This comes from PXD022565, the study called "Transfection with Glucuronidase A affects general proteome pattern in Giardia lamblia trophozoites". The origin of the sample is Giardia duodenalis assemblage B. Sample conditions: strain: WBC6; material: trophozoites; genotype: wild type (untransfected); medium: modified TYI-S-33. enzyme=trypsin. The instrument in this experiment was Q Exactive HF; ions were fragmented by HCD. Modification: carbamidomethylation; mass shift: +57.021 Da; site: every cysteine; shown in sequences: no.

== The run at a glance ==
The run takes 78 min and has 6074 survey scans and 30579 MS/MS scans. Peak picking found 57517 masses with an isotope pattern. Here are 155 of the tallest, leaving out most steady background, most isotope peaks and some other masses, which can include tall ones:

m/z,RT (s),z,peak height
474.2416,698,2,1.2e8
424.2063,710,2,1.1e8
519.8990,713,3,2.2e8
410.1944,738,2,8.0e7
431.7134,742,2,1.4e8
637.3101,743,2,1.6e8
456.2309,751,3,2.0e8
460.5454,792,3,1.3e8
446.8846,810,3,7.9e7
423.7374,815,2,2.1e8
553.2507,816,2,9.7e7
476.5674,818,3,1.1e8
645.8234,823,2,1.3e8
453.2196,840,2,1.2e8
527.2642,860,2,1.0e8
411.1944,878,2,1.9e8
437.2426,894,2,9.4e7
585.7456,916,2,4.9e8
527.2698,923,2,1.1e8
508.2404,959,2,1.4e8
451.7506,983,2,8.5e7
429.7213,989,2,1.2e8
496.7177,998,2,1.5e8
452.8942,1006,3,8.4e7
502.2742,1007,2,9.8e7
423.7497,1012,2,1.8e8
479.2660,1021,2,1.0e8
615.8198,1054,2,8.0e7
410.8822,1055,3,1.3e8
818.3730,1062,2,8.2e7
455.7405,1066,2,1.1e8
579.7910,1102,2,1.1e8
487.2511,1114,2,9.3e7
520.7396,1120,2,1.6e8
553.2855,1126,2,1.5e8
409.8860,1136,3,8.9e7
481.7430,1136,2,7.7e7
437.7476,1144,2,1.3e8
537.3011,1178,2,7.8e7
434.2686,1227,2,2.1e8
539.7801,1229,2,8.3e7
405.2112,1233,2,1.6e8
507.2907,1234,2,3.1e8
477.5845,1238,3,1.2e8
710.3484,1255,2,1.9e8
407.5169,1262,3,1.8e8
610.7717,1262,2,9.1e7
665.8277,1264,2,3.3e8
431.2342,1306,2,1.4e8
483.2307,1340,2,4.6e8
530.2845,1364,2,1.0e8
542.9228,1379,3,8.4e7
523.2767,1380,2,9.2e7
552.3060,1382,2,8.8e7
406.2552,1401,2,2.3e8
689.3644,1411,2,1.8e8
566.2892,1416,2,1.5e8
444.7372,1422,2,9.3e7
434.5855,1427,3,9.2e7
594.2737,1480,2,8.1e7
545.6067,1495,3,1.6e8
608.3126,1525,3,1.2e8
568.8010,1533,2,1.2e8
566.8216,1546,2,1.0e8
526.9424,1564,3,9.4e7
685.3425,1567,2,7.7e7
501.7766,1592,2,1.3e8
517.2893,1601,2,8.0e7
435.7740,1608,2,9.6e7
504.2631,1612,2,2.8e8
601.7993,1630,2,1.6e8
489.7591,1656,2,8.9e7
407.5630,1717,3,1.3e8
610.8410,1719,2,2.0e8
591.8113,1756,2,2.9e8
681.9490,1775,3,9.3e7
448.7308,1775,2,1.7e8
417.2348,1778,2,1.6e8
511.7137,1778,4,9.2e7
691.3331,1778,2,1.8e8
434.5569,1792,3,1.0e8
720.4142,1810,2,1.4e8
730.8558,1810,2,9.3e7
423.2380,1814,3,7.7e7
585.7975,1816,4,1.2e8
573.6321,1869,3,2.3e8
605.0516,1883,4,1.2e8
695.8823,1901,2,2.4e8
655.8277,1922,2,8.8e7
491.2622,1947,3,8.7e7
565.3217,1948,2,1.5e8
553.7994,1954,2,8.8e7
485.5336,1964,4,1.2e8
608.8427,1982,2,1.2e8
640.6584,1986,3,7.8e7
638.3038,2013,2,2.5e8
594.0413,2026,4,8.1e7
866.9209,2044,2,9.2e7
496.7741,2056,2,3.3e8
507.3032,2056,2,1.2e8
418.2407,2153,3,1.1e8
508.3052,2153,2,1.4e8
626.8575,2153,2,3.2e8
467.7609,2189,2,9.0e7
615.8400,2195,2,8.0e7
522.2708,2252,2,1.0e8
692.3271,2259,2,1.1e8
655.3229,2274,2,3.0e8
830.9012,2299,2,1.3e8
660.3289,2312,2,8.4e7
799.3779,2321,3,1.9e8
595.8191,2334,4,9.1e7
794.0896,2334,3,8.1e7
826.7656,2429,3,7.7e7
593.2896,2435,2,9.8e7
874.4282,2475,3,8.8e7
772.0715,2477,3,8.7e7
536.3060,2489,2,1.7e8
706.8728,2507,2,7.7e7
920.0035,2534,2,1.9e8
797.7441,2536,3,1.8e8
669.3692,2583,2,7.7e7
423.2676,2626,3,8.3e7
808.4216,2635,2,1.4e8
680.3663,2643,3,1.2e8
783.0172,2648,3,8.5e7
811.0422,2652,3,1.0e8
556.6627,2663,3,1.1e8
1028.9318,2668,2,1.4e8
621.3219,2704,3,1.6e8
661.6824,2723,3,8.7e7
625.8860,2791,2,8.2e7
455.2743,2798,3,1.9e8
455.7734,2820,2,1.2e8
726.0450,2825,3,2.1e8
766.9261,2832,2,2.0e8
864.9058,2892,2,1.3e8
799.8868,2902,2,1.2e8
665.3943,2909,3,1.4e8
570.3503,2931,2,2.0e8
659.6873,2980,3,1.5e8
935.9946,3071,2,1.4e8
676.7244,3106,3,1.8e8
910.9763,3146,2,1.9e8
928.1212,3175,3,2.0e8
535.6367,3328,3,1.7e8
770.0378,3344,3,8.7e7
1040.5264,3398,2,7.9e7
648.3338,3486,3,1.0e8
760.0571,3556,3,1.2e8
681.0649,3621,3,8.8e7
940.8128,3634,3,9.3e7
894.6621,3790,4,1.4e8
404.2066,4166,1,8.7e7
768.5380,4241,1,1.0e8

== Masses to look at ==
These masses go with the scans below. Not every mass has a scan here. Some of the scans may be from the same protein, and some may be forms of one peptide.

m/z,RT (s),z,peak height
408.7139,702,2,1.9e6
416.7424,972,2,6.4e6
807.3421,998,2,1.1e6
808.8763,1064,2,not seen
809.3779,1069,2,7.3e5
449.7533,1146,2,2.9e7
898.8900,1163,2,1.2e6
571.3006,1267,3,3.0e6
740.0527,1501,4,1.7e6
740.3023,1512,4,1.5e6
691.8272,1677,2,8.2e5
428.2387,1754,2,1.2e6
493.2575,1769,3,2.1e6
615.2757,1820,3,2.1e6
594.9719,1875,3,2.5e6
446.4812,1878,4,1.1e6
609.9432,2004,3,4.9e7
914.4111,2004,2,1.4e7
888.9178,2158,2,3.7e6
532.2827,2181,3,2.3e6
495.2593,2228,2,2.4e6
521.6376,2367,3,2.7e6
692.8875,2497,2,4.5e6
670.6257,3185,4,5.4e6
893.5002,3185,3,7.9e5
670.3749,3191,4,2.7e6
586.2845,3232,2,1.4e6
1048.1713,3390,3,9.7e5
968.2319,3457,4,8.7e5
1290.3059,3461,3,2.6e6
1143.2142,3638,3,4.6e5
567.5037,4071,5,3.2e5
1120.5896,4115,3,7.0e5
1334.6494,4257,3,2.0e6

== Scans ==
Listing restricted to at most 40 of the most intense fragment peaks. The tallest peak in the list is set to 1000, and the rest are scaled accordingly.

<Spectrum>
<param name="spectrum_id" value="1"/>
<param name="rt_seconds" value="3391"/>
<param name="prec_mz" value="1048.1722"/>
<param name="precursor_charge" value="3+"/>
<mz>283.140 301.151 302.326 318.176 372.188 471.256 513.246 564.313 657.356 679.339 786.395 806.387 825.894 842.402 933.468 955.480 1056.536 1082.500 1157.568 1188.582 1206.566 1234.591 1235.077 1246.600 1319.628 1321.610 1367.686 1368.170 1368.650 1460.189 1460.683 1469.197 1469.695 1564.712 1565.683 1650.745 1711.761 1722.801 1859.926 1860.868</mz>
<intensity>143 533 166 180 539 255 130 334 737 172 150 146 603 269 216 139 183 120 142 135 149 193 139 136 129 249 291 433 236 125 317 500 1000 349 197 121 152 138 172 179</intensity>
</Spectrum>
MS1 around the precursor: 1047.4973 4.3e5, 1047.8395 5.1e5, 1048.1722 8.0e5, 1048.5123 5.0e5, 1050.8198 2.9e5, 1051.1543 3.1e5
Annotated peaks: none
Peptide call: unidentified

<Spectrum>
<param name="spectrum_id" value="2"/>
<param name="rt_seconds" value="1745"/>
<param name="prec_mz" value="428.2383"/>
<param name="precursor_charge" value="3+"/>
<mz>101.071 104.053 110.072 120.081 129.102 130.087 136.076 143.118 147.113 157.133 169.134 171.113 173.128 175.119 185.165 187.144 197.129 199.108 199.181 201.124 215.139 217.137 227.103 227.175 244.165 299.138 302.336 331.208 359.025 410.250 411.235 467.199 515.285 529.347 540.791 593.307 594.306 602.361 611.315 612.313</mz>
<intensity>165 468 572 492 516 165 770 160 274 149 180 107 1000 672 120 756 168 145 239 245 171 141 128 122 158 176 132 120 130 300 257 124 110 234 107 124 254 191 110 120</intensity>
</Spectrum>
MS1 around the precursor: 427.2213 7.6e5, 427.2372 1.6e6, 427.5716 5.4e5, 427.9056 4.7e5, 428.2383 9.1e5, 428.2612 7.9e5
Annotated peaks: none
Peptide call: none found

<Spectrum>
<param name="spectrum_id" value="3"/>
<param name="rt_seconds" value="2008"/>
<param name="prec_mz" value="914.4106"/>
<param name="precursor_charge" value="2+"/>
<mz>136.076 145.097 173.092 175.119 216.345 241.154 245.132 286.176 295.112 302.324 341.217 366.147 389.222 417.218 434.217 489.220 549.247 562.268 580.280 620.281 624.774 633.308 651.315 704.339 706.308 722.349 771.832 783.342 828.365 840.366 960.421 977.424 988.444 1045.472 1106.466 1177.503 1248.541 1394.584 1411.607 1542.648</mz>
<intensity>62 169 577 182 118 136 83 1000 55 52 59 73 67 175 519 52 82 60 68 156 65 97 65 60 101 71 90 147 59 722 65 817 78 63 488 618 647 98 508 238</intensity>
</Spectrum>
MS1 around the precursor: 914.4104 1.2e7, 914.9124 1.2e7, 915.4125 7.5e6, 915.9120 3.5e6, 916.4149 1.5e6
Annotated peaks: 175.119 -> y1; 434.217 -> y3; 549.247 -> y4; 620.281 -> y5; 783.342 -> y6; 840.366 -> y7; 977.424 -> y8; 489.220 -> y8^2; 1106.466 -> y9; 1177.503 -> y10; 1248.541 -> y11; 624.774 -> y11^2; 1411.607 -> y12; 706.308 -> y12^2; 1542.648 -> y13; 771.832 -> y13^2; 828.365 -> y14^2; 173.092 -> b2; 286.176 -> b3; 417.218 -> b4; 580.280 -> b5; 651.315 -> b6; 722.349 -> b7; 988.444 -> b9; 1045.472 -> b10; 562.268 -> b5-H2O; 633.308 -> b6-H2O; 704.339 -> b7-H2O; 145.097 -> a2; 389.222 -> a4; 245.132 -> int(LM); 295.112 -> int(MY); 366.147 -> int(MYA); 136.076 -> immonium Y
Peptide call: TALMYAAEHGYADCVR [0.99]

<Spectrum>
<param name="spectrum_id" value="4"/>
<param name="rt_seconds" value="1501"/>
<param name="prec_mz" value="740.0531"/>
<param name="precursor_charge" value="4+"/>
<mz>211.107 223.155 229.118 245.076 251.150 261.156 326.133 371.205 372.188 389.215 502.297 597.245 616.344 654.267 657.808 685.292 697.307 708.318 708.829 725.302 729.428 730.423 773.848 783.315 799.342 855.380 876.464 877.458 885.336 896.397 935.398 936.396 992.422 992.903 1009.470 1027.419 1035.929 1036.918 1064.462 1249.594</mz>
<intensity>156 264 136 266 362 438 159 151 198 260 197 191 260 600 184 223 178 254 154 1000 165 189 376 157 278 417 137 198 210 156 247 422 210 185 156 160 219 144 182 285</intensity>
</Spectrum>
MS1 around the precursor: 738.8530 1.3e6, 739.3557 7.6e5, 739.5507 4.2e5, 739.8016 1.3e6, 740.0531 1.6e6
Annotated peaks: 685.292 -> y6; 799.342 -> y7; 936.396 -> y8; 1064.462 -> y9; 657.808 -> y11^2; 708.318 -> y12^2; 773.848 -> y13^2; 855.380 -> y14^2; 935.398 -> y15^2; 992.422 -> y16^2; 1035.929 -> y17^2; 251.150 -> b2; 597.245 -> b5; 654.267 -> b6; 725.302 -> b7; 885.336 -> b8; 1027.419 -> y17-NH3^2; 223.155 -> a2; 697.307 -> a7
Peptide call: HLCADGACSNCYMTHIQHNGGCYTK selected as M+2 [0.99]

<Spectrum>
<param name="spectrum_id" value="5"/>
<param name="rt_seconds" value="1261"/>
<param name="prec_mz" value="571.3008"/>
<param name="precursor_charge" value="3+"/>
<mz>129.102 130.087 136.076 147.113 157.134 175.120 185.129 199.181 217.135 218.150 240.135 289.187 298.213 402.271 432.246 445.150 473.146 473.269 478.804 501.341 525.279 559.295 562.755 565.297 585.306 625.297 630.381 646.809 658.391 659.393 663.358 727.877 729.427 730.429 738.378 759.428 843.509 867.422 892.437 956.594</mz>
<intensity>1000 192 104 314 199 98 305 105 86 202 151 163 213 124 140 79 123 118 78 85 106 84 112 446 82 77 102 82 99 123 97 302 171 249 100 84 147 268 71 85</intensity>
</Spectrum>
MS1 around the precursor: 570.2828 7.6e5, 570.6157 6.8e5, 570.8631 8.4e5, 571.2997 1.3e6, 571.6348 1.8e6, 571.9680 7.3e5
Annotated peaks: 147.113 -> y1; 218.150 -> y2; 289.187 -> y3; 402.271 -> y4; 501.341 -> y5; 630.381 -> y6; 759.428 -> y7; 585.306 -> y11^2; 663.358 -> y12^2; 727.877 -> y13^2; 129.102 -> y1-H2O; 130.087 -> y1-NH3; 240.135 -> b2-H2O; 525.279 -> b4-H2O; 646.809 -> b11-H2O^2; 565.297 -> prec-H2O^3
Peptide call: EKERPPSEEEVLAAK [0.99]
Looks chimeric with: AILIAGKPATGK/2 at m/z 570.36, with 185.129 -> b2; 298.213 -> b3; 473.269 -> y5; 658.391 -> y7; 729.427 -> y8

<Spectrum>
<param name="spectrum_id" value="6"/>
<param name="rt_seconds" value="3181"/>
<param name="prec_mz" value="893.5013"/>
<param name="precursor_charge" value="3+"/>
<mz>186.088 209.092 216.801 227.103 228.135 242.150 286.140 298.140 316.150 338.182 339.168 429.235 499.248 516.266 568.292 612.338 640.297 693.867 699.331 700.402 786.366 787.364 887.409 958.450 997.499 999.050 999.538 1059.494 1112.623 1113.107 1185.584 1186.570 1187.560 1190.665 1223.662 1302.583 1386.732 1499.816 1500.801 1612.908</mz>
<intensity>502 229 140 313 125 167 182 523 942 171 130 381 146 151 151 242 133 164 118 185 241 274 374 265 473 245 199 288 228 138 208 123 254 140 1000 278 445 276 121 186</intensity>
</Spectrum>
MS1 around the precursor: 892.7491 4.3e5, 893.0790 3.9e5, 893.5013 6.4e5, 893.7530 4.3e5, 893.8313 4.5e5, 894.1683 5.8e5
Annotated peaks: 700.402 -> y5; 1223.662 -> y10; 612.338 -> y10^2; 1386.732 -> y11; 693.867 -> y11^2; 1499.816 -> y12; 1612.908 -> y13; 999.050 -> y17^2; 1112.623 -> y19^2; 1190.665 -> y21^2; 186.088 -> b2; 338.182 -> b4-H2O; 339.168 -> b4-NH3; 286.140 -> int(LGD)
Peptide call: ANLGVNLGDIVILYPAQNLPYHKR [0.90]

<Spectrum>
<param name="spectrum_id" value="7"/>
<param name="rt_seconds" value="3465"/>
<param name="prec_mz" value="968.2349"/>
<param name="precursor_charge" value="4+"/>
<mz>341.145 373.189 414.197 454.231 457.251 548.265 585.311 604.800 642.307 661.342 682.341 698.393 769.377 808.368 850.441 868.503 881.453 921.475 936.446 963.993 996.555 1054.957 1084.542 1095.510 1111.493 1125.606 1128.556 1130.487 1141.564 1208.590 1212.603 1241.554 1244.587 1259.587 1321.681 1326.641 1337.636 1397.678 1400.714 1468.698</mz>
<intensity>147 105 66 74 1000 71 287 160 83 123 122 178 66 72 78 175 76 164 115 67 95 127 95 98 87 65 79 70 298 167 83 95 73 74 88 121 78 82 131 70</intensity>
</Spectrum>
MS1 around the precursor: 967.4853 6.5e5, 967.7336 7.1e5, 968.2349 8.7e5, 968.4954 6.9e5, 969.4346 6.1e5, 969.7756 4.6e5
Annotated peaks: 457.251 -> y4; 585.311 -> y5; 698.393 -> y6; 868.503 -> y8; 996.555 -> y9; 1125.606 -> y10; 1400.714 -> y13; 963.993 -> y19^2; 373.189 -> b3; 1259.587 -> b12; 1241.554 -> b12-H2O; 341.145 -> int(PEN); 414.197 -> int(PTSGA); 454.231 -> int(PENI); 682.341 -> int(PENILD)
Peptide call: VICLGNSNGAWSPENILDPTSGAISSTEQGLLQPGQR selected as M+3 [0.85]

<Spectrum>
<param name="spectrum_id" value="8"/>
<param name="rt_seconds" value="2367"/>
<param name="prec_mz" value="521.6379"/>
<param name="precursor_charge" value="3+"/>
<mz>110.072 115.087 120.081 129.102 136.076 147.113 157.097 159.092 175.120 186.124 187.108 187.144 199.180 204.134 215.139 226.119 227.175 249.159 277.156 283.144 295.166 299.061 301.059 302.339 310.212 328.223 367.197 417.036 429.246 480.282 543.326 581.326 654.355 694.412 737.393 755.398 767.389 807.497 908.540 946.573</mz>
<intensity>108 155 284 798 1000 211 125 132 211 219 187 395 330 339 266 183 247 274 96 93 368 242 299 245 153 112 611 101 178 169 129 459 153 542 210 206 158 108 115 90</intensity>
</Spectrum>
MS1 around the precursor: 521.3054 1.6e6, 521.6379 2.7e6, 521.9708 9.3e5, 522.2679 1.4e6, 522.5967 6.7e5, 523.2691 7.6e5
Annotated peaks: 147.113 -> y1; 204.134 -> y2; 367.197 -> y3; 480.282 -> y4; 581.326 -> y5; 694.412 -> y6; 807.497 -> y7; 908.540 -> y8; 186.124 -> b2; 429.246 -> b5; 654.355 -> b7; 755.398 -> b8; 129.102 -> y1-H2O; 187.108 -> y2-NH3; 226.119 -> b3-NH3; 737.393 -> b8-H2O; 157.097 -> int(GV); 187.144 -> int(TI-CO); 199.180 -> int(IL-CO); 215.139 -> int(TI); 227.175 -> int(IL); 249.159 -> int(IY-CO); 277.156 -> int(IY); 310.212 -> int(TIL-H2O); 328.223 -> int(TIL); 136.076 -> immonium Y
Peptide call: GKGVSPQTILTIYGK selected as M+1 [0.99]

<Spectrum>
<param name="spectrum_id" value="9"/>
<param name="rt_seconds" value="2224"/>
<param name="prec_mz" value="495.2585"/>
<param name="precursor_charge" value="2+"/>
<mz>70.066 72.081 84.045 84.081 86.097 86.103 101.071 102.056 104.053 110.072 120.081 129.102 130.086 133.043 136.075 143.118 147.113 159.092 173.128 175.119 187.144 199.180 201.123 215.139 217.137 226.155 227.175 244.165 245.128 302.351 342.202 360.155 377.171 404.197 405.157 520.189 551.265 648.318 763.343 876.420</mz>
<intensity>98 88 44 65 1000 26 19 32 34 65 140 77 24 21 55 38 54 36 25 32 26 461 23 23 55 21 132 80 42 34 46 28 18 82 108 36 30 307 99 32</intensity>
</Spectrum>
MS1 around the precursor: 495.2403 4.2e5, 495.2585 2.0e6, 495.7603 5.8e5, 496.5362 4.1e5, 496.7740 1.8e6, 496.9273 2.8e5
Annotated peaks: 147.113 -> y1; 244.165 -> y2; 404.197 -> y3; 551.265 -> y4; 648.318 -> y5; 763.343 -> y6; 876.420 -> y7; 227.175 -> b2; 342.202 -> b3; 129.102 -> y1-H2O; 130.086 -> y1-NH3; 226.155 -> y2-H2O; 199.180 -> a2; 245.128 -> int(PF); 360.155 -> int(DPF); 405.157 -> int(PFC); 520.189 -> int(DPFC); 70.066 -> immonium P; 84.081 -> immonium K-NH3; 86.097 -> immonium L/I; 120.081 -> immonium F; 133.043 -> immonium C(cam)
Peptide call: LLDPFCPK [0.99]

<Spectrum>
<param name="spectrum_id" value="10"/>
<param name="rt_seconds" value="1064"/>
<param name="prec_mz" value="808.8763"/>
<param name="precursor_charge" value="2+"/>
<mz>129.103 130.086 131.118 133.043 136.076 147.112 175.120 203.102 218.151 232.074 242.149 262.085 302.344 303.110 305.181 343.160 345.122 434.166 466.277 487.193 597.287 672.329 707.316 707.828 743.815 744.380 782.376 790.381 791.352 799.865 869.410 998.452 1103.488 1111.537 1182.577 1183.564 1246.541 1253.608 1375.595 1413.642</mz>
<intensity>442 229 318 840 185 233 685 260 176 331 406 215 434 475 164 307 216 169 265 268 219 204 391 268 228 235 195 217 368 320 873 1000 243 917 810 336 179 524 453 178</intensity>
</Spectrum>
Annotated peaks: 147.112 -> y1; 218.151 -> y2; 305.181 -> y3; 597.287 -> y5; 1375.595 -> y11; 242.149 -> b2; 129.103 -> y1-H2O; 130.086 -> y1-NH3; 743.815 -> y12-NH3^2; 799.865 -> prec-H2O^2; 136.076 -> immonium Y
Peptide call: LQEDYNEKYESAK [0.98]
Looks chimeric with: TTCAALESNSDYKR/2 at m/z 808.37, with 175.120 -> y1; 203.102 -> b2; 434.166 -> b4; 466.277 -> y3; 782.376 -> y6; 869.410 -> y7; 998.452 -> y8; 1111.537 -> y9; 1182.577 -> y10; 1253.608 -> y11; 1413.642 -> y12

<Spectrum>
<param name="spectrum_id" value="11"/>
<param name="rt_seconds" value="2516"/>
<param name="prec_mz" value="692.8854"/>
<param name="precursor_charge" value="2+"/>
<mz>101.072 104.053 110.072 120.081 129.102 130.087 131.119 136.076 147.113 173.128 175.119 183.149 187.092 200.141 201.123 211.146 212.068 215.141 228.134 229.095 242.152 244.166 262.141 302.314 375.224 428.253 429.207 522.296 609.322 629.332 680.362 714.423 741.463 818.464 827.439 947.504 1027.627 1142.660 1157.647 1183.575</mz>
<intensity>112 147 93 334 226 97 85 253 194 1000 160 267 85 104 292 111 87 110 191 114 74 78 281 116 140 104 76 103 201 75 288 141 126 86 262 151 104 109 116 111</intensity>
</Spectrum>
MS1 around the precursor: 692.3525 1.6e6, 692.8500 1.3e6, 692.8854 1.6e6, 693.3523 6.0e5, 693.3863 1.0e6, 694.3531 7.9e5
Annotated peaks: 147.113 -> y1; 818.464 -> y7; 947.504 -> y8; 1157.647 -> y10; 228.134 -> b2; 129.102 -> y1-H2O; 130.087 -> y1-NH3; 200.141 -> a2
Peptide call: INPIETEINTLK [0.80]
Looks chimeric with: SLNNQFASFIDK/2 at m/z 692.35, with 201.123 -> b2; 262.141 -> y2; 375.224 -> y3; 429.207 -> b4; 522.296 -> y4; 609.322 -> y5; 680.362 -> y6; 1183.575 -> y10

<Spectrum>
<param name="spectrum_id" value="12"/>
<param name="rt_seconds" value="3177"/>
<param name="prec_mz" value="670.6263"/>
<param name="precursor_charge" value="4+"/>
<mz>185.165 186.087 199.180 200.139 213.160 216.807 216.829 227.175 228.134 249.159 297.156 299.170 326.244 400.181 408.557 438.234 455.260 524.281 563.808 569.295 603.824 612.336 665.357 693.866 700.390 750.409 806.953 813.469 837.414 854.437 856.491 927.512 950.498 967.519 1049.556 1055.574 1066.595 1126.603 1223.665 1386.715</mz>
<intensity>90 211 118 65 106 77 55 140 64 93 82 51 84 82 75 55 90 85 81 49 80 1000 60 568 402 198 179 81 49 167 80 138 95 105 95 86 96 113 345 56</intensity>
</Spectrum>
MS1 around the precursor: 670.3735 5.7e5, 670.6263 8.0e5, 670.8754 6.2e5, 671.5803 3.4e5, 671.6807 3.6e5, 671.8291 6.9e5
Annotated peaks: 700.390 -> y5; 813.469 -> y6; 927.512 -> y7; 1055.574 -> y8; 1126.603 -> y9; 563.808 -> y9^2; 1223.665 -> y10; 612.336 -> y10^2; 408.557 -> y10^3; 1386.715 -> y11; 693.866 -> y11^2; 750.409 -> y12^2; 806.953 -> y13^2; 856.491 -> y14^2; 186.087 -> b2; 299.170 -> b3; 455.260 -> b5; 569.295 -> b6; 854.437 -> b9; 967.519 -> b10; 1066.595 -> b11; 603.824 -> y10-NH3^2; 438.234 -> b5-NH3; 665.357 -> b7-NH3; 837.414 -> b9-NH3; 950.498 -> b10-NH3; 1049.556 -> b11-NH3; 185.165 -> int(IV-CO); 199.180 -> int(IL-CO); 200.139 -> int(NL-CO); 213.160 -> int(IV); 227.175 -> int(IL); 228.134 -> int(NL); 297.156 -> int(PAQ); 326.244 -> int(IVI); 400.181 -> int(NLGD); 524.281 -> int(PAQNL)
Peptide call: ANLGVNLGDIVILYPAQNLPYHKR selected as M+1 [0.99]

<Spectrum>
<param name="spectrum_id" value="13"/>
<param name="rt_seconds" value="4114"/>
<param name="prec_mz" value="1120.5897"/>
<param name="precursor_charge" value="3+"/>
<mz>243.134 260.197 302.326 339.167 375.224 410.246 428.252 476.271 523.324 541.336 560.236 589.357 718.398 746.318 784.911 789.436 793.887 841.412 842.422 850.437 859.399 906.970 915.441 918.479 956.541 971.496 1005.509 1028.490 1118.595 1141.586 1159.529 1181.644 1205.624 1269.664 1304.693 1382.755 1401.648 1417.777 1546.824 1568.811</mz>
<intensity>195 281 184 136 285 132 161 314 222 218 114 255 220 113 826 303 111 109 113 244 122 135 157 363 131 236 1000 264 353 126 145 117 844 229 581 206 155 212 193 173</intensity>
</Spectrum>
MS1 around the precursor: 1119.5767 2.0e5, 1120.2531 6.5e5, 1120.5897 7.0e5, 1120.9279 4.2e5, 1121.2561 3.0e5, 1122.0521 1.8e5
Annotated peaks: 260.197 -> y2; 375.224 -> y3; 476.271 -> y4; 589.357 -> y5; 718.398 -> y6; 789.436 -> y7; 918.479 -> y8; 1005.509 -> y9; 1118.595 -> y10; 1205.624 -> y11; 1304.693 -> y12; 1417.777 -> y13; 1546.824 -> y14; 428.252 -> b4; 541.336 -> b5; 1269.664 -> b11; 1382.755 -> b12; 1568.811 -> b14; 784.911 -> b14^2; 850.437 -> b15^2; 906.970 -> b16^2; 971.496 -> b17^2; 523.324 -> b5-H2O; 243.134 -> int(IE)
Peptide call: IINSIIEKDDQIADMLEIVSISEAELTDIK selected as M+1 [0.99]
Protein: ZipA (QR46_1292, A0A132NXA4)

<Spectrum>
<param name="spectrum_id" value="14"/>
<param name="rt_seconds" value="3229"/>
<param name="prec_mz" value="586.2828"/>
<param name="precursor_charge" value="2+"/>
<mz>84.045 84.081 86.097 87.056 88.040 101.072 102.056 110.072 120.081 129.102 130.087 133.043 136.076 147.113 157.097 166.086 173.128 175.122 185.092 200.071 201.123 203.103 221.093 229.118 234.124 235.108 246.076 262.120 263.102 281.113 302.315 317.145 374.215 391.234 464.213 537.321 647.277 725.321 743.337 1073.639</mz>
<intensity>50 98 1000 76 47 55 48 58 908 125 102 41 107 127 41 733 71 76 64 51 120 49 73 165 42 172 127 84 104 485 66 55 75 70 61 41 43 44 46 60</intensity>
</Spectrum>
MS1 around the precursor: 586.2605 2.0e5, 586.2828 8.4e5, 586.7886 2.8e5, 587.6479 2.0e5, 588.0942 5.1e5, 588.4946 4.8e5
Annotated peaks: 166.086 -> y1; 281.113 -> y2; 203.103 -> b2; 317.145 -> b3; 464.213 -> b4; 263.102 -> y2-H2O; 185.092 -> b2-H2O; 647.277 -> b6-H2O; 173.128 -> int(SL-CO); 201.123 -> int(SL); 229.118 -> int(LD); 234.124 -> int(NF-CO); 262.120 -> int(NF); 86.097 -> immonium L/I; 87.056 -> immonium N; 88.040 -> immonium D; 120.081 -> immonium F
Peptide call: TTNFNSLLDF [0.99]

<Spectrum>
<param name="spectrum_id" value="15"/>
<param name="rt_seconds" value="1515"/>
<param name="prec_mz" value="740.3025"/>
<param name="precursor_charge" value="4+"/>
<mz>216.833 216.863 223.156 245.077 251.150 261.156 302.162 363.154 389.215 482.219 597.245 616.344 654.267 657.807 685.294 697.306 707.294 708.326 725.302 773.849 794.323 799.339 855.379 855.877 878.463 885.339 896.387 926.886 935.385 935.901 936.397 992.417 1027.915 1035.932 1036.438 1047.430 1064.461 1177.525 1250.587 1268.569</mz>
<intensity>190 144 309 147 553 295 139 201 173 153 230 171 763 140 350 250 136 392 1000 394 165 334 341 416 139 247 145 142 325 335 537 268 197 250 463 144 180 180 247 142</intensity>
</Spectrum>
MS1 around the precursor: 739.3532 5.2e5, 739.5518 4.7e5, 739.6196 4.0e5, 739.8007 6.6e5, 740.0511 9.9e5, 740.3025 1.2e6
Annotated peaks: 685.294 -> y6; 799.339 -> y7; 936.397 -> y8; 1064.461 -> y9; 657.807 -> y11^2; 708.326 -> y12^2; 773.849 -> y13^2; 855.379 -> y14^2; 935.385 -> y15^2; 992.417 -> y16^2; 1035.932 -> y17^2; 251.150 -> b2; 482.219 -> b4; 597.245 -> b5; 654.267 -> b6; 725.302 -> b7; 363.154 -> b7^2; 885.339 -> b8; 1047.430 -> y9-NH3; 926.886 -> y15-NH3^2; 707.294 -> b7-H2O; 223.156 -> a2; 697.306 -> a7; 855.877 -> y14^2+i; 1036.438 -> y17^2+i
Peptide call: HLCADGACSNCYMTHIQHNGGCYTK selected as M+3 [0.98]

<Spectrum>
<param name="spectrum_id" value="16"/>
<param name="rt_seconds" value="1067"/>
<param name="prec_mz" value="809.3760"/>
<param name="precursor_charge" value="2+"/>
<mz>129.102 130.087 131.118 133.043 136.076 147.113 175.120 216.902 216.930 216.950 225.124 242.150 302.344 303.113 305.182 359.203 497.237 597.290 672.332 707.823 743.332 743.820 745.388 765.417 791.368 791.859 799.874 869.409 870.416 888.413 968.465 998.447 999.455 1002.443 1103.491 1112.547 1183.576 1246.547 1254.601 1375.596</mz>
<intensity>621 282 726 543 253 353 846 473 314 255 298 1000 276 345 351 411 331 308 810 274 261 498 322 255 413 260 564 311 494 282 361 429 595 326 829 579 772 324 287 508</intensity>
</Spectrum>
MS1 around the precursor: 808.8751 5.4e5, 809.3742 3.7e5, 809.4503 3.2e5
Annotated peaks: 147.113 -> y1; 305.182 -> y3; 597.290 -> y5; 968.465 -> y8; 1246.547 -> y10; 1375.596 -> y11; 242.150 -> b2; 129.102 -> y1-H2O; 130.087 -> y1-NH3; 743.332 -> y12-H2O^2; 743.820 -> y12-NH3^2; 225.124 -> b2-NH3; 1002.443 -> b8-H2O; 799.874 -> prec-H2O^2; 136.076 -> immonium Y
Peptide call: LQEDYNEKYESAK selected as M+1 [0.99]

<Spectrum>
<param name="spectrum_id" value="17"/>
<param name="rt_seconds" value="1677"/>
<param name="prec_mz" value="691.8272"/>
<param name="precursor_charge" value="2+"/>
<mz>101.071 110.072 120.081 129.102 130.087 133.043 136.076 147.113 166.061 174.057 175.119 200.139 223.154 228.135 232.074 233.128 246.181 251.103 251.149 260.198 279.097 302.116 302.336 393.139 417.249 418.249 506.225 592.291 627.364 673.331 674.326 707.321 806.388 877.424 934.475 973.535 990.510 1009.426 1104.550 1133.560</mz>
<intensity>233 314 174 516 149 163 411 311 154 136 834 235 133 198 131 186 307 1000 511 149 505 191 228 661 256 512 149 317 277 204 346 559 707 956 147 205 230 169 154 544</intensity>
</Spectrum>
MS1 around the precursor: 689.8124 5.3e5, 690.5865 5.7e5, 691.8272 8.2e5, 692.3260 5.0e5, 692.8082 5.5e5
Annotated peaks: 147.113 -> y1; 246.181 -> y2; 592.291 -> y6; 707.321 -> y7; 806.388 -> y8; 877.424 -> y9; 990.510 -> y10; 1104.550 -> y11; 279.097 -> b2; 393.139 -> b3; 506.225 -> b4; 129.102 -> y1-H2O; 130.087 -> y1-NH3; 251.103 -> a2; 200.139 -> int(NL-CO); 228.135 -> int(NL); 136.076 -> immonium Y
Peptide call: DYNLAVDSSGDVK [0.99]

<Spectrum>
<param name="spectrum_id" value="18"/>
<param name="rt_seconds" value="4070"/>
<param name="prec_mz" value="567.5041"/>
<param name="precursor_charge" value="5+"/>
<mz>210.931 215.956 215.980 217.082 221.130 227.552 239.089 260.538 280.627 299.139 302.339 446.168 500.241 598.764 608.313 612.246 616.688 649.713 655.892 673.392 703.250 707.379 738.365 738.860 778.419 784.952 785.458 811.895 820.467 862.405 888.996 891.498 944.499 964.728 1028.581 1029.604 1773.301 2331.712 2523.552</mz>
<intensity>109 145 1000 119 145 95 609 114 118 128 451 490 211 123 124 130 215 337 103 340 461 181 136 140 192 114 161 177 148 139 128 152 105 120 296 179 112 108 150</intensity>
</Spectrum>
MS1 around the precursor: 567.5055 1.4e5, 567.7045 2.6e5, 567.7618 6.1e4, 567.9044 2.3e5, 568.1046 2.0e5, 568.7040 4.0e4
Annotated peaks: 1028.581 -> y8; 784.952 -> y14^2; 888.996 -> y16^2; 616.688 -> y17^3; 649.713 -> y18^3; 673.392 -> y19^3; 446.168 -> b4; 703.250 -> b6; 785.458 -> y14^2+i
Peptide call: MAQDPCIAVAAHSLGALVNFLEHLKK [0.90]

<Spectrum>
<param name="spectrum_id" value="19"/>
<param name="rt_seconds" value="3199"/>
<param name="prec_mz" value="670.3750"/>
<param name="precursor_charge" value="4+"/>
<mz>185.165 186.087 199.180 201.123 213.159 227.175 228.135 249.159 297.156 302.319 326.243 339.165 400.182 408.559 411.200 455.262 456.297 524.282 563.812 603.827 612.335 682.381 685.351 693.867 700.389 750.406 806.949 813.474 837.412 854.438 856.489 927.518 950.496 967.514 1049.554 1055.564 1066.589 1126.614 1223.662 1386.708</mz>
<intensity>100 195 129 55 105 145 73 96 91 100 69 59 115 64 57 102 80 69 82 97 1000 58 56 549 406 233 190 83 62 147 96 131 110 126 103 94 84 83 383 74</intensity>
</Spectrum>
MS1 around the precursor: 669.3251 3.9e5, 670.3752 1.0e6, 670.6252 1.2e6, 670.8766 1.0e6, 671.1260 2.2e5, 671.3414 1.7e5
Same neutral mass as scan 6, at another charge and at about the same time. The peaks in common include that scan's b2, y5, y10, y10^2, y11 and y11^2.
Annotated peaks: 700.389 -> y5; 813.474 -> y6; 927.518 -> y7; 1055.564 -> y8; 1126.614 -> y9; 563.812 -> y9^2; 1223.662 -> y10; 612.335 -> y10^2; 408.559 -> y10^3; 1386.708 -> y11; 693.867 -> y11^2; 750.406 -> y12^2; 806.949 -> y13^2; 856.489 -> y14^2; 186.087 -> b2; 455.262 -> b5; 682.381 -> b7; 854.438 -> b9; 967.514 -> b10; 1066.589 -> b11; 603.827 -> y10-NH3^2; 685.351 -> y11-NH3^2; 339.165 -> b4-NH3; 837.412 -> b9-NH3; 950.496 -> b10-NH3; 1049.554 -> b11-NH3; 185.165 -> int(IV-CO); 199.180 -> int(IL-CO); 213.159 -> int(IV); 227.175 -> int(IL); 228.135 -> int(NL); 297.156 -> int(PAQ); 326.243 -> int(IVI); 400.182 -> int(NLGD); 411.200 -> int(PAQN); 524.282 -> int(PAQNL)
Peptide call: ANLGVNLGDIVILYPAQNLPYHKR [0.99]

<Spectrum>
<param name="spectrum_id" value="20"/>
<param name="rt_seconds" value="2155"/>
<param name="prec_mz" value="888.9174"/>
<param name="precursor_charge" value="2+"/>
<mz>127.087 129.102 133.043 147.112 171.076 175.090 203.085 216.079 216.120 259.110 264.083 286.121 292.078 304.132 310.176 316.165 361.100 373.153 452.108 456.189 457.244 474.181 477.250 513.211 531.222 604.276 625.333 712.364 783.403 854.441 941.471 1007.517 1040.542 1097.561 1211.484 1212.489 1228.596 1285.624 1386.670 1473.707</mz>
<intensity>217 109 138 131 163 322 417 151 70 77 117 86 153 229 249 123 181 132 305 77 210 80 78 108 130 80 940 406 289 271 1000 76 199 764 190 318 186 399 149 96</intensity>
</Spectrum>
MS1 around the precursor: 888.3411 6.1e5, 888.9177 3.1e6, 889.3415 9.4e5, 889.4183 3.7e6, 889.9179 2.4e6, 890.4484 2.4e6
Annotated peaks: 147.112 -> y1; 310.176 -> y2; 457.244 -> y3; 625.333 -> y5; 712.364 -> y6; 783.403 -> y7; 854.441 -> y8; 941.471 -> y9; 1040.542 -> y10; 1097.561 -> y11; 1228.596 -> y12; 1285.624 -> y13; 1386.670 -> y14; 1473.707 -> y15; 203.085 -> b2; 304.132 -> b3; 129.102 -> y1-H2O; 286.121 -> b3-H2O; 373.153 -> b4-H2O; 531.222 -> b6-H2O; 175.090 -> a2; 316.165 -> int(PAF)
Peptide call: AMTSTGMGVSAASPAFYK [0.99]

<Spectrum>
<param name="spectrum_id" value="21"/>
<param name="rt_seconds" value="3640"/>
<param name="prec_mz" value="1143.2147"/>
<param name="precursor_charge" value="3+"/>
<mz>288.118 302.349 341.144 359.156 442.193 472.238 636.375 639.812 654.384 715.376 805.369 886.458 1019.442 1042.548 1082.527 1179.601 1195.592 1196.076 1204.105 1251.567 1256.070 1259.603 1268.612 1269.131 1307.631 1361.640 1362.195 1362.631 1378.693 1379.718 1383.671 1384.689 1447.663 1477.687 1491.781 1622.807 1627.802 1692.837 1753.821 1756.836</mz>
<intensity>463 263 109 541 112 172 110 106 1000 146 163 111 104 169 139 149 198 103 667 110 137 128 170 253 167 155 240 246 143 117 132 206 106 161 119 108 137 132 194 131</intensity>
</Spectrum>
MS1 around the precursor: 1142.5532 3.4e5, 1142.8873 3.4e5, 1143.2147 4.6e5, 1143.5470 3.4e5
Annotated peaks: 654.384 -> y6; 886.458 -> y8; 1042.548 -> y10; 1179.601 -> y11; 1378.693 -> y13; 1491.781 -> y14; 1622.807 -> y15; 1204.105 -> y22^2; 1268.612 -> y23^2; 1361.640 -> y24^2; 1477.687 -> y26^2; 288.118 -> b3; 359.156 -> b4; 472.238 -> b5; 1019.442 -> b9; 636.375 -> y6-H2O; 1195.592 -> y22-NH3^2; 1259.603 -> y23-H2O^2; 341.144 -> b4-H2O
Peptide call: SEAAITMWEPMNNTVQMLAQHGVTMPPEALK selected as M+2 [0.90]

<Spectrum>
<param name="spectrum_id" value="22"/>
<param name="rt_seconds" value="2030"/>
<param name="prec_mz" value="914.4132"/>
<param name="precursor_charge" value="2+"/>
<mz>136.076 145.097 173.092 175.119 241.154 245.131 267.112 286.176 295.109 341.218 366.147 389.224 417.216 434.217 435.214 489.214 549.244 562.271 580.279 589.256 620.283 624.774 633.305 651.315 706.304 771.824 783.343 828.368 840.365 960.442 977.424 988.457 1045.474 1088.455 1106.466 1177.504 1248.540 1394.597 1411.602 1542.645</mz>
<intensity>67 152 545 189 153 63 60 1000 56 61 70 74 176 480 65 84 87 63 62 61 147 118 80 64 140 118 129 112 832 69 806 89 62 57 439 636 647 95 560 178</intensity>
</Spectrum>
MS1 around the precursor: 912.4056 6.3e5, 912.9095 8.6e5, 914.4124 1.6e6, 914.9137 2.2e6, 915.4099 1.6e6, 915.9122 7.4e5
Same precursor as scan 3 and at about the same time. Shared peaks include that scan's y10, y11, y11^2, y12, y12^2, y13, y13^2 and y14^2.
Annotated peaks: 175.119 -> y1; 434.217 -> y3; 549.244 -> y4; 620.283 -> y5; 783.343 -> y6; 840.365 -> y7; 977.424 -> y8; 489.214 -> y8^2; 1106.466 -> y9; 1177.504 -> y10; 589.256 -> y10^2; 1248.540 -> y11; 624.774 -> y11^2; 1411.602 -> y12; 706.304 -> y12^2; 1542.645 -> y13; 771.824 -> y13^2; 828.368 -> y14^2; 173.092 -> b2; 286.176 -> b3; 417.216 -> b4; 580.279 -> b5; 651.315 -> b6; 988.457 -> b9; 1045.474 -> b10; 1394.597 -> b13; 1088.455 -> y9-H2O; 562.271 -> b5-H2O; 633.305 -> b6-H2O; 145.097 -> a2; 389.224 -> a4; 245.131 -> int(LM); 295.109 -> int(MY); 366.147 -> int(MYA); 136.076 -> immonium Y
Peptide call: TALMYAAEHGYADCVR [0.99]

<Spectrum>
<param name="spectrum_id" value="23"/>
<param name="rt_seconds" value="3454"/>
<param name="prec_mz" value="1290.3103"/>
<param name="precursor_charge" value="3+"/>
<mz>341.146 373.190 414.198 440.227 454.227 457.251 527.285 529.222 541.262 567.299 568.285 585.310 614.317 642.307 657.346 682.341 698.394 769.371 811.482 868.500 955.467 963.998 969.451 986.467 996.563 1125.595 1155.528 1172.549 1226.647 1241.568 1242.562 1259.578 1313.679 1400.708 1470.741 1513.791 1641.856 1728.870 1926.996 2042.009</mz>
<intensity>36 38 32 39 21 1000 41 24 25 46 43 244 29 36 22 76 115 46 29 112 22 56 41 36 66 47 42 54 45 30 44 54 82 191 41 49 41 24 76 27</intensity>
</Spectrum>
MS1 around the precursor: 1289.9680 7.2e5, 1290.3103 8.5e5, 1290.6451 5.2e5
Annotated peaks: 457.251 -> y4; 585.310 -> y5; 698.394 -> y6; 811.482 -> y7; 868.500 -> y8; 996.563 -> y9; 1125.595 -> y10; 1226.647 -> y11; 1313.679 -> y12; 1400.708 -> y13; 1513.791 -> y14; 1641.856 -> y16; 1728.870 -> y17; 1926.996 -> y19; 963.998 -> y19^2; 2042.009 -> y20; 373.190 -> b3; 657.346 -> b6; 986.467 -> b10; 1172.549 -> b11; 1259.578 -> b12; 440.227 -> y4-NH3; 568.285 -> y5-NH3; 969.451 -> b10-NH3; 1155.528 -> b11-NH3; 1241.568 -> b12-H2O; 1242.562 -> b12-NH3; 341.146 -> int(PEN); 414.198 -> int(PTSGA); 454.227 -> int(PENI); 527.285 -> int(PTSGAI); 682.341 -> int(PENILD)
Peptide call: VICLGNSNGAWSPENILDPTSGAISSTEQGLLQPGQR selected as M+2 [0.95]

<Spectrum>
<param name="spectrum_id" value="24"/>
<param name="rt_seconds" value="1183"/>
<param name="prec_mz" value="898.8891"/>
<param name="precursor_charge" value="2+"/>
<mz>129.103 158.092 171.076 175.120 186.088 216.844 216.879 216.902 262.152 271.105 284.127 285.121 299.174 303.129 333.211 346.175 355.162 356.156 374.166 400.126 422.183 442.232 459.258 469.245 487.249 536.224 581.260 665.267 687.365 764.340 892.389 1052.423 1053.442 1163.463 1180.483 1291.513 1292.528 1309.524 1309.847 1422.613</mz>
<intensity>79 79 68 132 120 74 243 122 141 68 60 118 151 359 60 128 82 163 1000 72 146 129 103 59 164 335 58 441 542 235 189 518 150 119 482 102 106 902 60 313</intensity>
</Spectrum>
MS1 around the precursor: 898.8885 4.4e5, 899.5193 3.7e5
Annotated peaks: none
Peptide call: unidentified
Seems to contain ions of: STNAIEQCQVENCSR/2 at m/z 898.39, with 175.120 -> y1; 262.152 -> y2; 303.129 -> b3; 374.166 -> b4; 422.183 -> y3; 487.249 -> b5; 536.224 -> y4; 665.267 -> y5; 764.340 -> y6; 892.389 -> y7; 1052.423 -> y8; 1180.483 -> y9; 1309.524 -> y10; 1422.613 -> y11

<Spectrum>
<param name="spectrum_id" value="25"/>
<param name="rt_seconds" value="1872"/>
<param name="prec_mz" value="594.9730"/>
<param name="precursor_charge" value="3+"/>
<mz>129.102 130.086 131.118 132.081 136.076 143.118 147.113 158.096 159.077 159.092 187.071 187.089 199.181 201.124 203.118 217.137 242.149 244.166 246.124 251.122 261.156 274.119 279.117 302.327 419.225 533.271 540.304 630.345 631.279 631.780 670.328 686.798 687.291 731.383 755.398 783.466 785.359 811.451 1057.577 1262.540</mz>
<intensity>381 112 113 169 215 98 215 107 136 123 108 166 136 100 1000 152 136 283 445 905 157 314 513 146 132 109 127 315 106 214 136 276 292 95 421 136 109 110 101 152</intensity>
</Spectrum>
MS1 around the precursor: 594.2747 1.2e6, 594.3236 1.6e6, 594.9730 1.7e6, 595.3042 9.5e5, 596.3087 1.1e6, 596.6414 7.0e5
Annotated peaks: 147.113 -> y1; 630.345 -> y5; 1057.577 -> y10; 755.398 -> y14^2; 274.119 -> b2; 129.102 -> y1-H2O; 130.086 -> y1-NH3; 246.124 -> a2; 159.092 -> immonium W
Peptide call: SWLDSHGGVLTPEKEK [0.90]
Looks chimeric with: FMIQGGDFTNHNGTGGK/3 at m/z 594.27, with 261.156 -> y3; 279.117 -> b2; 419.225 -> y5; 533.271 -> y6; 670.328 -> y7

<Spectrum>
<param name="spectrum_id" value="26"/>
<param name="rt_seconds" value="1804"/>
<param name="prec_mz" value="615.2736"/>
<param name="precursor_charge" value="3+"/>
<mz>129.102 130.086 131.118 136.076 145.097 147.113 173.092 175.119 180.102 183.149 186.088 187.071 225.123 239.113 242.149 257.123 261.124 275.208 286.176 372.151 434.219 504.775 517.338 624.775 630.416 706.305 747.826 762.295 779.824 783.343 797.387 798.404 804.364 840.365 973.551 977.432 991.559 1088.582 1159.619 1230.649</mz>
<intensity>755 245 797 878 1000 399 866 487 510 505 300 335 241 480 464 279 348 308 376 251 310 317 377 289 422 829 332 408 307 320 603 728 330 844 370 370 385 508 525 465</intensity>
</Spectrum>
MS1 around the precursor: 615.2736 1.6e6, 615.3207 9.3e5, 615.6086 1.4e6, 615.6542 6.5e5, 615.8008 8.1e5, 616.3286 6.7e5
Against scan 22, the neutral mass is about 15.99 Da heavier. Recurring here: scan 22's b3, y1, y3, y6, y7, y8, y11^2 and y12^2. Moved by the same mass, divided by the ion's charge: that scan's y13^2 to 779.824.
Annotated peaks: 175.119 -> y1; 434.219 -> y3; 783.343 -> y6; 840.365 -> y7; 977.432 -> y8; 624.775 -> y11^2; 706.305 -> y12^2; 779.824 -> y13^2; 173.092 -> b2; 286.176 -> b3; 747.826 -> y13-CH4SO^2; 145.097 -> a2; 136.076 -> immonium Y
Peptide call: TALM(ox)YAAEHGYADCVR [0.99]
Looks chimeric with: LQDAGQAADDEVIELKK/3 at m/z 614.99, with 147.113 -> y1; 242.149 -> b2; 275.208 -> y2; 517.338 -> y4; 630.416 -> y5; 973.551 -> y8; 1088.582 -> y9; 1159.619 -> y10; 1230.649 -> y11

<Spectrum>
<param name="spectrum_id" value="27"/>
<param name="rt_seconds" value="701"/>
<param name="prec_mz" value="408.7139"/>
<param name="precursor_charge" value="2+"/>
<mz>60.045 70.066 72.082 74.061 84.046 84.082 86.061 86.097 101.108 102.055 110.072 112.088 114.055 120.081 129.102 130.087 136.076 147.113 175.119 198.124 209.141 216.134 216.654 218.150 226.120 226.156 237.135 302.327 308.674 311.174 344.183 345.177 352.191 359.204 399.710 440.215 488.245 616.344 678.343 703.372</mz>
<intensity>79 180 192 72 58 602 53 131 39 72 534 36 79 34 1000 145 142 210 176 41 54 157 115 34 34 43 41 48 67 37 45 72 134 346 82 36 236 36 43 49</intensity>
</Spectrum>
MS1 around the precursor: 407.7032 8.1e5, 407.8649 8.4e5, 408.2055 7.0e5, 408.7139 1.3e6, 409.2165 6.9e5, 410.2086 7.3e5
Annotated peaks: 175.119 -> y1; 359.204 -> y3; 488.245 -> y4; 616.344 -> y5; 308.674 -> y5^2; 703.372 -> y6; 352.191 -> y6^2; 114.055 -> b1; 311.174 -> b3-H2O; 440.215 -> b4-H2O; 86.061 -> a1; 399.710 -> prec-H2O^2; 345.177 -> int(SKE); 60.045 -> immonium S; 70.066 -> immonium P; 84.046 -> immonium E-H2O; 84.082 -> immonium K-NH3; 101.108 -> immonium K; 102.055 -> immonium E; 112.088 -> immonium R-NH3
Peptide call: (ac)-ASKEPSR [0.99]

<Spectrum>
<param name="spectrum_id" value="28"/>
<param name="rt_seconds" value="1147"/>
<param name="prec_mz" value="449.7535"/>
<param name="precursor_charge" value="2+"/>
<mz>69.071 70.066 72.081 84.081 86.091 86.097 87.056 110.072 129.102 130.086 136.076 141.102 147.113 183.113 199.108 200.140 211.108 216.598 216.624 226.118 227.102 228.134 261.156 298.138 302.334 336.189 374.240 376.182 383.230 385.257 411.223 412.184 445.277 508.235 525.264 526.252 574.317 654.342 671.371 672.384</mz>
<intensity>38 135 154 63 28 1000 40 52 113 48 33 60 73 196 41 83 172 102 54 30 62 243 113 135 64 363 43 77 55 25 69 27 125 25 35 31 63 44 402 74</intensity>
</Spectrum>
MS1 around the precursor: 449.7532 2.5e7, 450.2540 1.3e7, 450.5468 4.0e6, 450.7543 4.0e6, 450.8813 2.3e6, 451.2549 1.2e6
Annotated peaks: 147.113 -> y1; 261.156 -> y2; 374.240 -> y3; 445.277 -> y4; 574.317 -> y5; 671.371 -> y6; 336.189 -> y6^2; 228.134 -> b2; 525.264 -> b5; 129.102 -> y1-H2O; 130.086 -> y1-NH3; 654.342 -> y6-NH3; 211.108 -> b2-NH3; 508.235 -> b5-NH3; 200.140 -> a2; 199.108 -> int(PE-CO); 227.102 -> int(PE); 298.138 -> int(PEA); 411.223 -> int(PEAL); 412.184 -> int(NPEA); 70.066 -> immonium P; 84.081 -> immonium K-NH3; 86.097 -> immonium L/I; 87.056 -> immonium N
Peptide call: INPEALNK [0.99]

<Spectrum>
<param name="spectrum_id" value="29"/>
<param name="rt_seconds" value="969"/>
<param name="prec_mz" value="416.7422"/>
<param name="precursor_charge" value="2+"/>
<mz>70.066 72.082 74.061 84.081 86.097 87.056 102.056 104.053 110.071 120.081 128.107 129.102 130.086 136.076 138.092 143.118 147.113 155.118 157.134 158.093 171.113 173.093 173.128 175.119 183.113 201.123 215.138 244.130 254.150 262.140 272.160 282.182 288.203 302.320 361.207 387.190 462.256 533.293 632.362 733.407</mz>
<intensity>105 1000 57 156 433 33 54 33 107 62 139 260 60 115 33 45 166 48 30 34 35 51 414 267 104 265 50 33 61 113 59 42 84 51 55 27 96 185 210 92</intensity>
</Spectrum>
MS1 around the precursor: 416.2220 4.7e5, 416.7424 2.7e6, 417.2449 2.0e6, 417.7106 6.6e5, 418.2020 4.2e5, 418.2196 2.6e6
Annotated peaks: 147.113 -> y1; 262.140 -> y2; 361.207 -> y3; 462.256 -> y4; 533.293 -> y5; 632.362 -> y6; 733.407 -> y7; 201.123 -> b2; 129.102 -> y1-H2O; 130.086 -> y1-NH3; 244.130 -> y2-H2O; 183.113 -> b2-H2O; 282.182 -> b3-H2O; 173.128 -> a2; 143.118 -> int(VA-CO); 171.113 -> int(VA); 173.093 -> int(AT); 254.150 -> int(TVA-H2O); 272.160 -> int(TVA); 387.190 -> int(ATVD); 72.082 -> immonium V; 74.061 -> immonium T; 84.081 -> immonium K-NH3
Peptide call: VTVATVDK [0.99]

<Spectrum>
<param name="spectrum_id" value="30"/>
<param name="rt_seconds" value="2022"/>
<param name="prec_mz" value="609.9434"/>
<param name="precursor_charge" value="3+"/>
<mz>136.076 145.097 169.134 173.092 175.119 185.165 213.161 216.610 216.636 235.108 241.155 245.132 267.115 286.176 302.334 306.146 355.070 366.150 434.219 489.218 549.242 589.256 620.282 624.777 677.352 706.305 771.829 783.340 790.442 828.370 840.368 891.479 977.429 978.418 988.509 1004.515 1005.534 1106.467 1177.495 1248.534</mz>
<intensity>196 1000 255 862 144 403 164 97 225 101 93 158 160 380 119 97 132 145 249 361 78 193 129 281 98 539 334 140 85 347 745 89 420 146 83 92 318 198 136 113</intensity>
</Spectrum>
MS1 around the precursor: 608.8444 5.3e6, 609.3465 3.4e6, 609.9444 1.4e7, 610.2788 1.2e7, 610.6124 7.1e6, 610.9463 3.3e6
The same neutral mass as scan 3, in a different charge state and at about the same time. Recurring here: scan 3's y8^2, y9, y10, y11, y11^2, y12^2, y13^2 and y14^2.
Annotated peaks: 175.119 -> y1; 434.219 -> y3; 549.242 -> y4; 620.282 -> y5; 783.340 -> y6; 840.368 -> y7; 977.429 -> y8; 489.218 -> y8^2; 1106.467 -> y9; 1177.495 -> y10; 589.256 -> y10^2; 1248.534 -> y11; 624.777 -> y11^2; 706.305 -> y12^2; 771.829 -> y13^2; 828.370 -> y14^2; 173.092 -> b2; 286.176 -> b3; 145.097 -> a2; 235.108 -> int(YA); 245.132 -> int(LM); 306.146 -> int(YAA); 366.150 -> int(MYA); 136.076 -> immonium Y
Peptide call: TALMYAAEHGYADCVR [0.99]

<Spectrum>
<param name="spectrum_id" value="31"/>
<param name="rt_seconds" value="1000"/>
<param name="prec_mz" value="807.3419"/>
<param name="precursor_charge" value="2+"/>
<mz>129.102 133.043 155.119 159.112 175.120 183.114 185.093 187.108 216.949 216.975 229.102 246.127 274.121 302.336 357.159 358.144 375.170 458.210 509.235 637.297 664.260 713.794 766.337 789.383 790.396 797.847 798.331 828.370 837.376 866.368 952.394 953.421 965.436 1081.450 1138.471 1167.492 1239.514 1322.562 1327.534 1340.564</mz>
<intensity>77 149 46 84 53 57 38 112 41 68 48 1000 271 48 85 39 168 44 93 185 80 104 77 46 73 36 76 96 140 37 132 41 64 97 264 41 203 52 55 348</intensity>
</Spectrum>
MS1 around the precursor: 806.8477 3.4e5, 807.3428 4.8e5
Annotated peaks: 509.235 -> y4; 637.297 -> y6; 766.337 -> y7; 837.376 -> y8; 952.394 -> y9; 1081.450 -> y10; 1138.471 -> y11; 1239.514 -> y12; 1340.564 -> y13; 274.121 -> b2; 375.170 -> b3; 129.102 -> y1-H2O; 1322.562 -> y13-H2O; 357.159 -> b3-H2O; 458.210 -> b4-H2O; 133.043 -> a1; 246.127 -> a2; 798.331 -> prec-H2O^2
Peptide call: CITTGEDAEGACTTK [0.99]

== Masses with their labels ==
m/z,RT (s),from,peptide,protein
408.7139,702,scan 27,(ac)-ASKEPSR,-
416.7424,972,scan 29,VTVATVDK,-
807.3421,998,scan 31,CITTGEDAEGACTTK,-
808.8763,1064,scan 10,LQEDYNEKYESAK,-
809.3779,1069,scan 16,LQEDYNEKYESAK selected as M+1,-
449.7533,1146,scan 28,INPEALNK,-
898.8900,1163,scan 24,unlabelled,-
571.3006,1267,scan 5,EKERPPSEEEVLAAK,-
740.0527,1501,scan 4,HLCADGACSNCYMTHIQHNGGCYTK selected as M+2,-
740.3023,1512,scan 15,HLCADGACSNCYMTHIQHNGGCYTK selected as M+3,-
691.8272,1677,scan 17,DYNLAVDSSGDVK,-
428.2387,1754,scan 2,unlabelled,-
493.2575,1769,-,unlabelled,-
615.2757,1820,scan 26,TALM(ox)YAAEHGYADCVR,-
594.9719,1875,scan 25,SWLDSHGGVLTPEKEK,-
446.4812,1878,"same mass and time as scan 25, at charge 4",SWLDSHGGVLTPEKEK,-
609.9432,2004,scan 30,TALMYAAEHGYADCVR,-
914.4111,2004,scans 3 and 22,TALMYAAEHGYADCVR,-
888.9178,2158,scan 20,AMTSTGMGVSAASPAFYK,-
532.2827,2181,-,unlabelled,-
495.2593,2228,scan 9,LLDPFCPK,-
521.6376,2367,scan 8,GKGVSPQTILTIYGK selected as M+1,-
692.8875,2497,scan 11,INPIETEINTLK (uncertain),-
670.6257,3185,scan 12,ANLGVNLGDIVILYPAQNLPYHKR selected as M+1,-
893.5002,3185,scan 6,ANLGVNLGDIVILYPAQNLPYHKR,-
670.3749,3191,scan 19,ANLGVNLGDIVILYPAQNLPYHKR,-
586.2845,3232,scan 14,TTNFNSLLDF,-
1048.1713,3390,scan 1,unlabelled,-
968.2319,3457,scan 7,VICLGNSNGAWSPENILDPTSGAISSTEQGLLQPGQR selected as M+3,-
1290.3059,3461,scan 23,VICLGNSNGAWSPENILDPTSGAISSTEQGLLQPGQR selected as M+2,-
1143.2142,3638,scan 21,SEAAITMWEPMNNTVQMLAQHGVTMPPEALK selected as M+2,-
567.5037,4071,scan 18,MAQDPCIAVAAHSLGALVNFLEHLKK,-
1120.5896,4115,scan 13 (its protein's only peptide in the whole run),IINSIIEKDDQIADMLEIVSISEAELTDIK selected as M+1,ZipA (A0A132NXA4) (rests on one peptide)
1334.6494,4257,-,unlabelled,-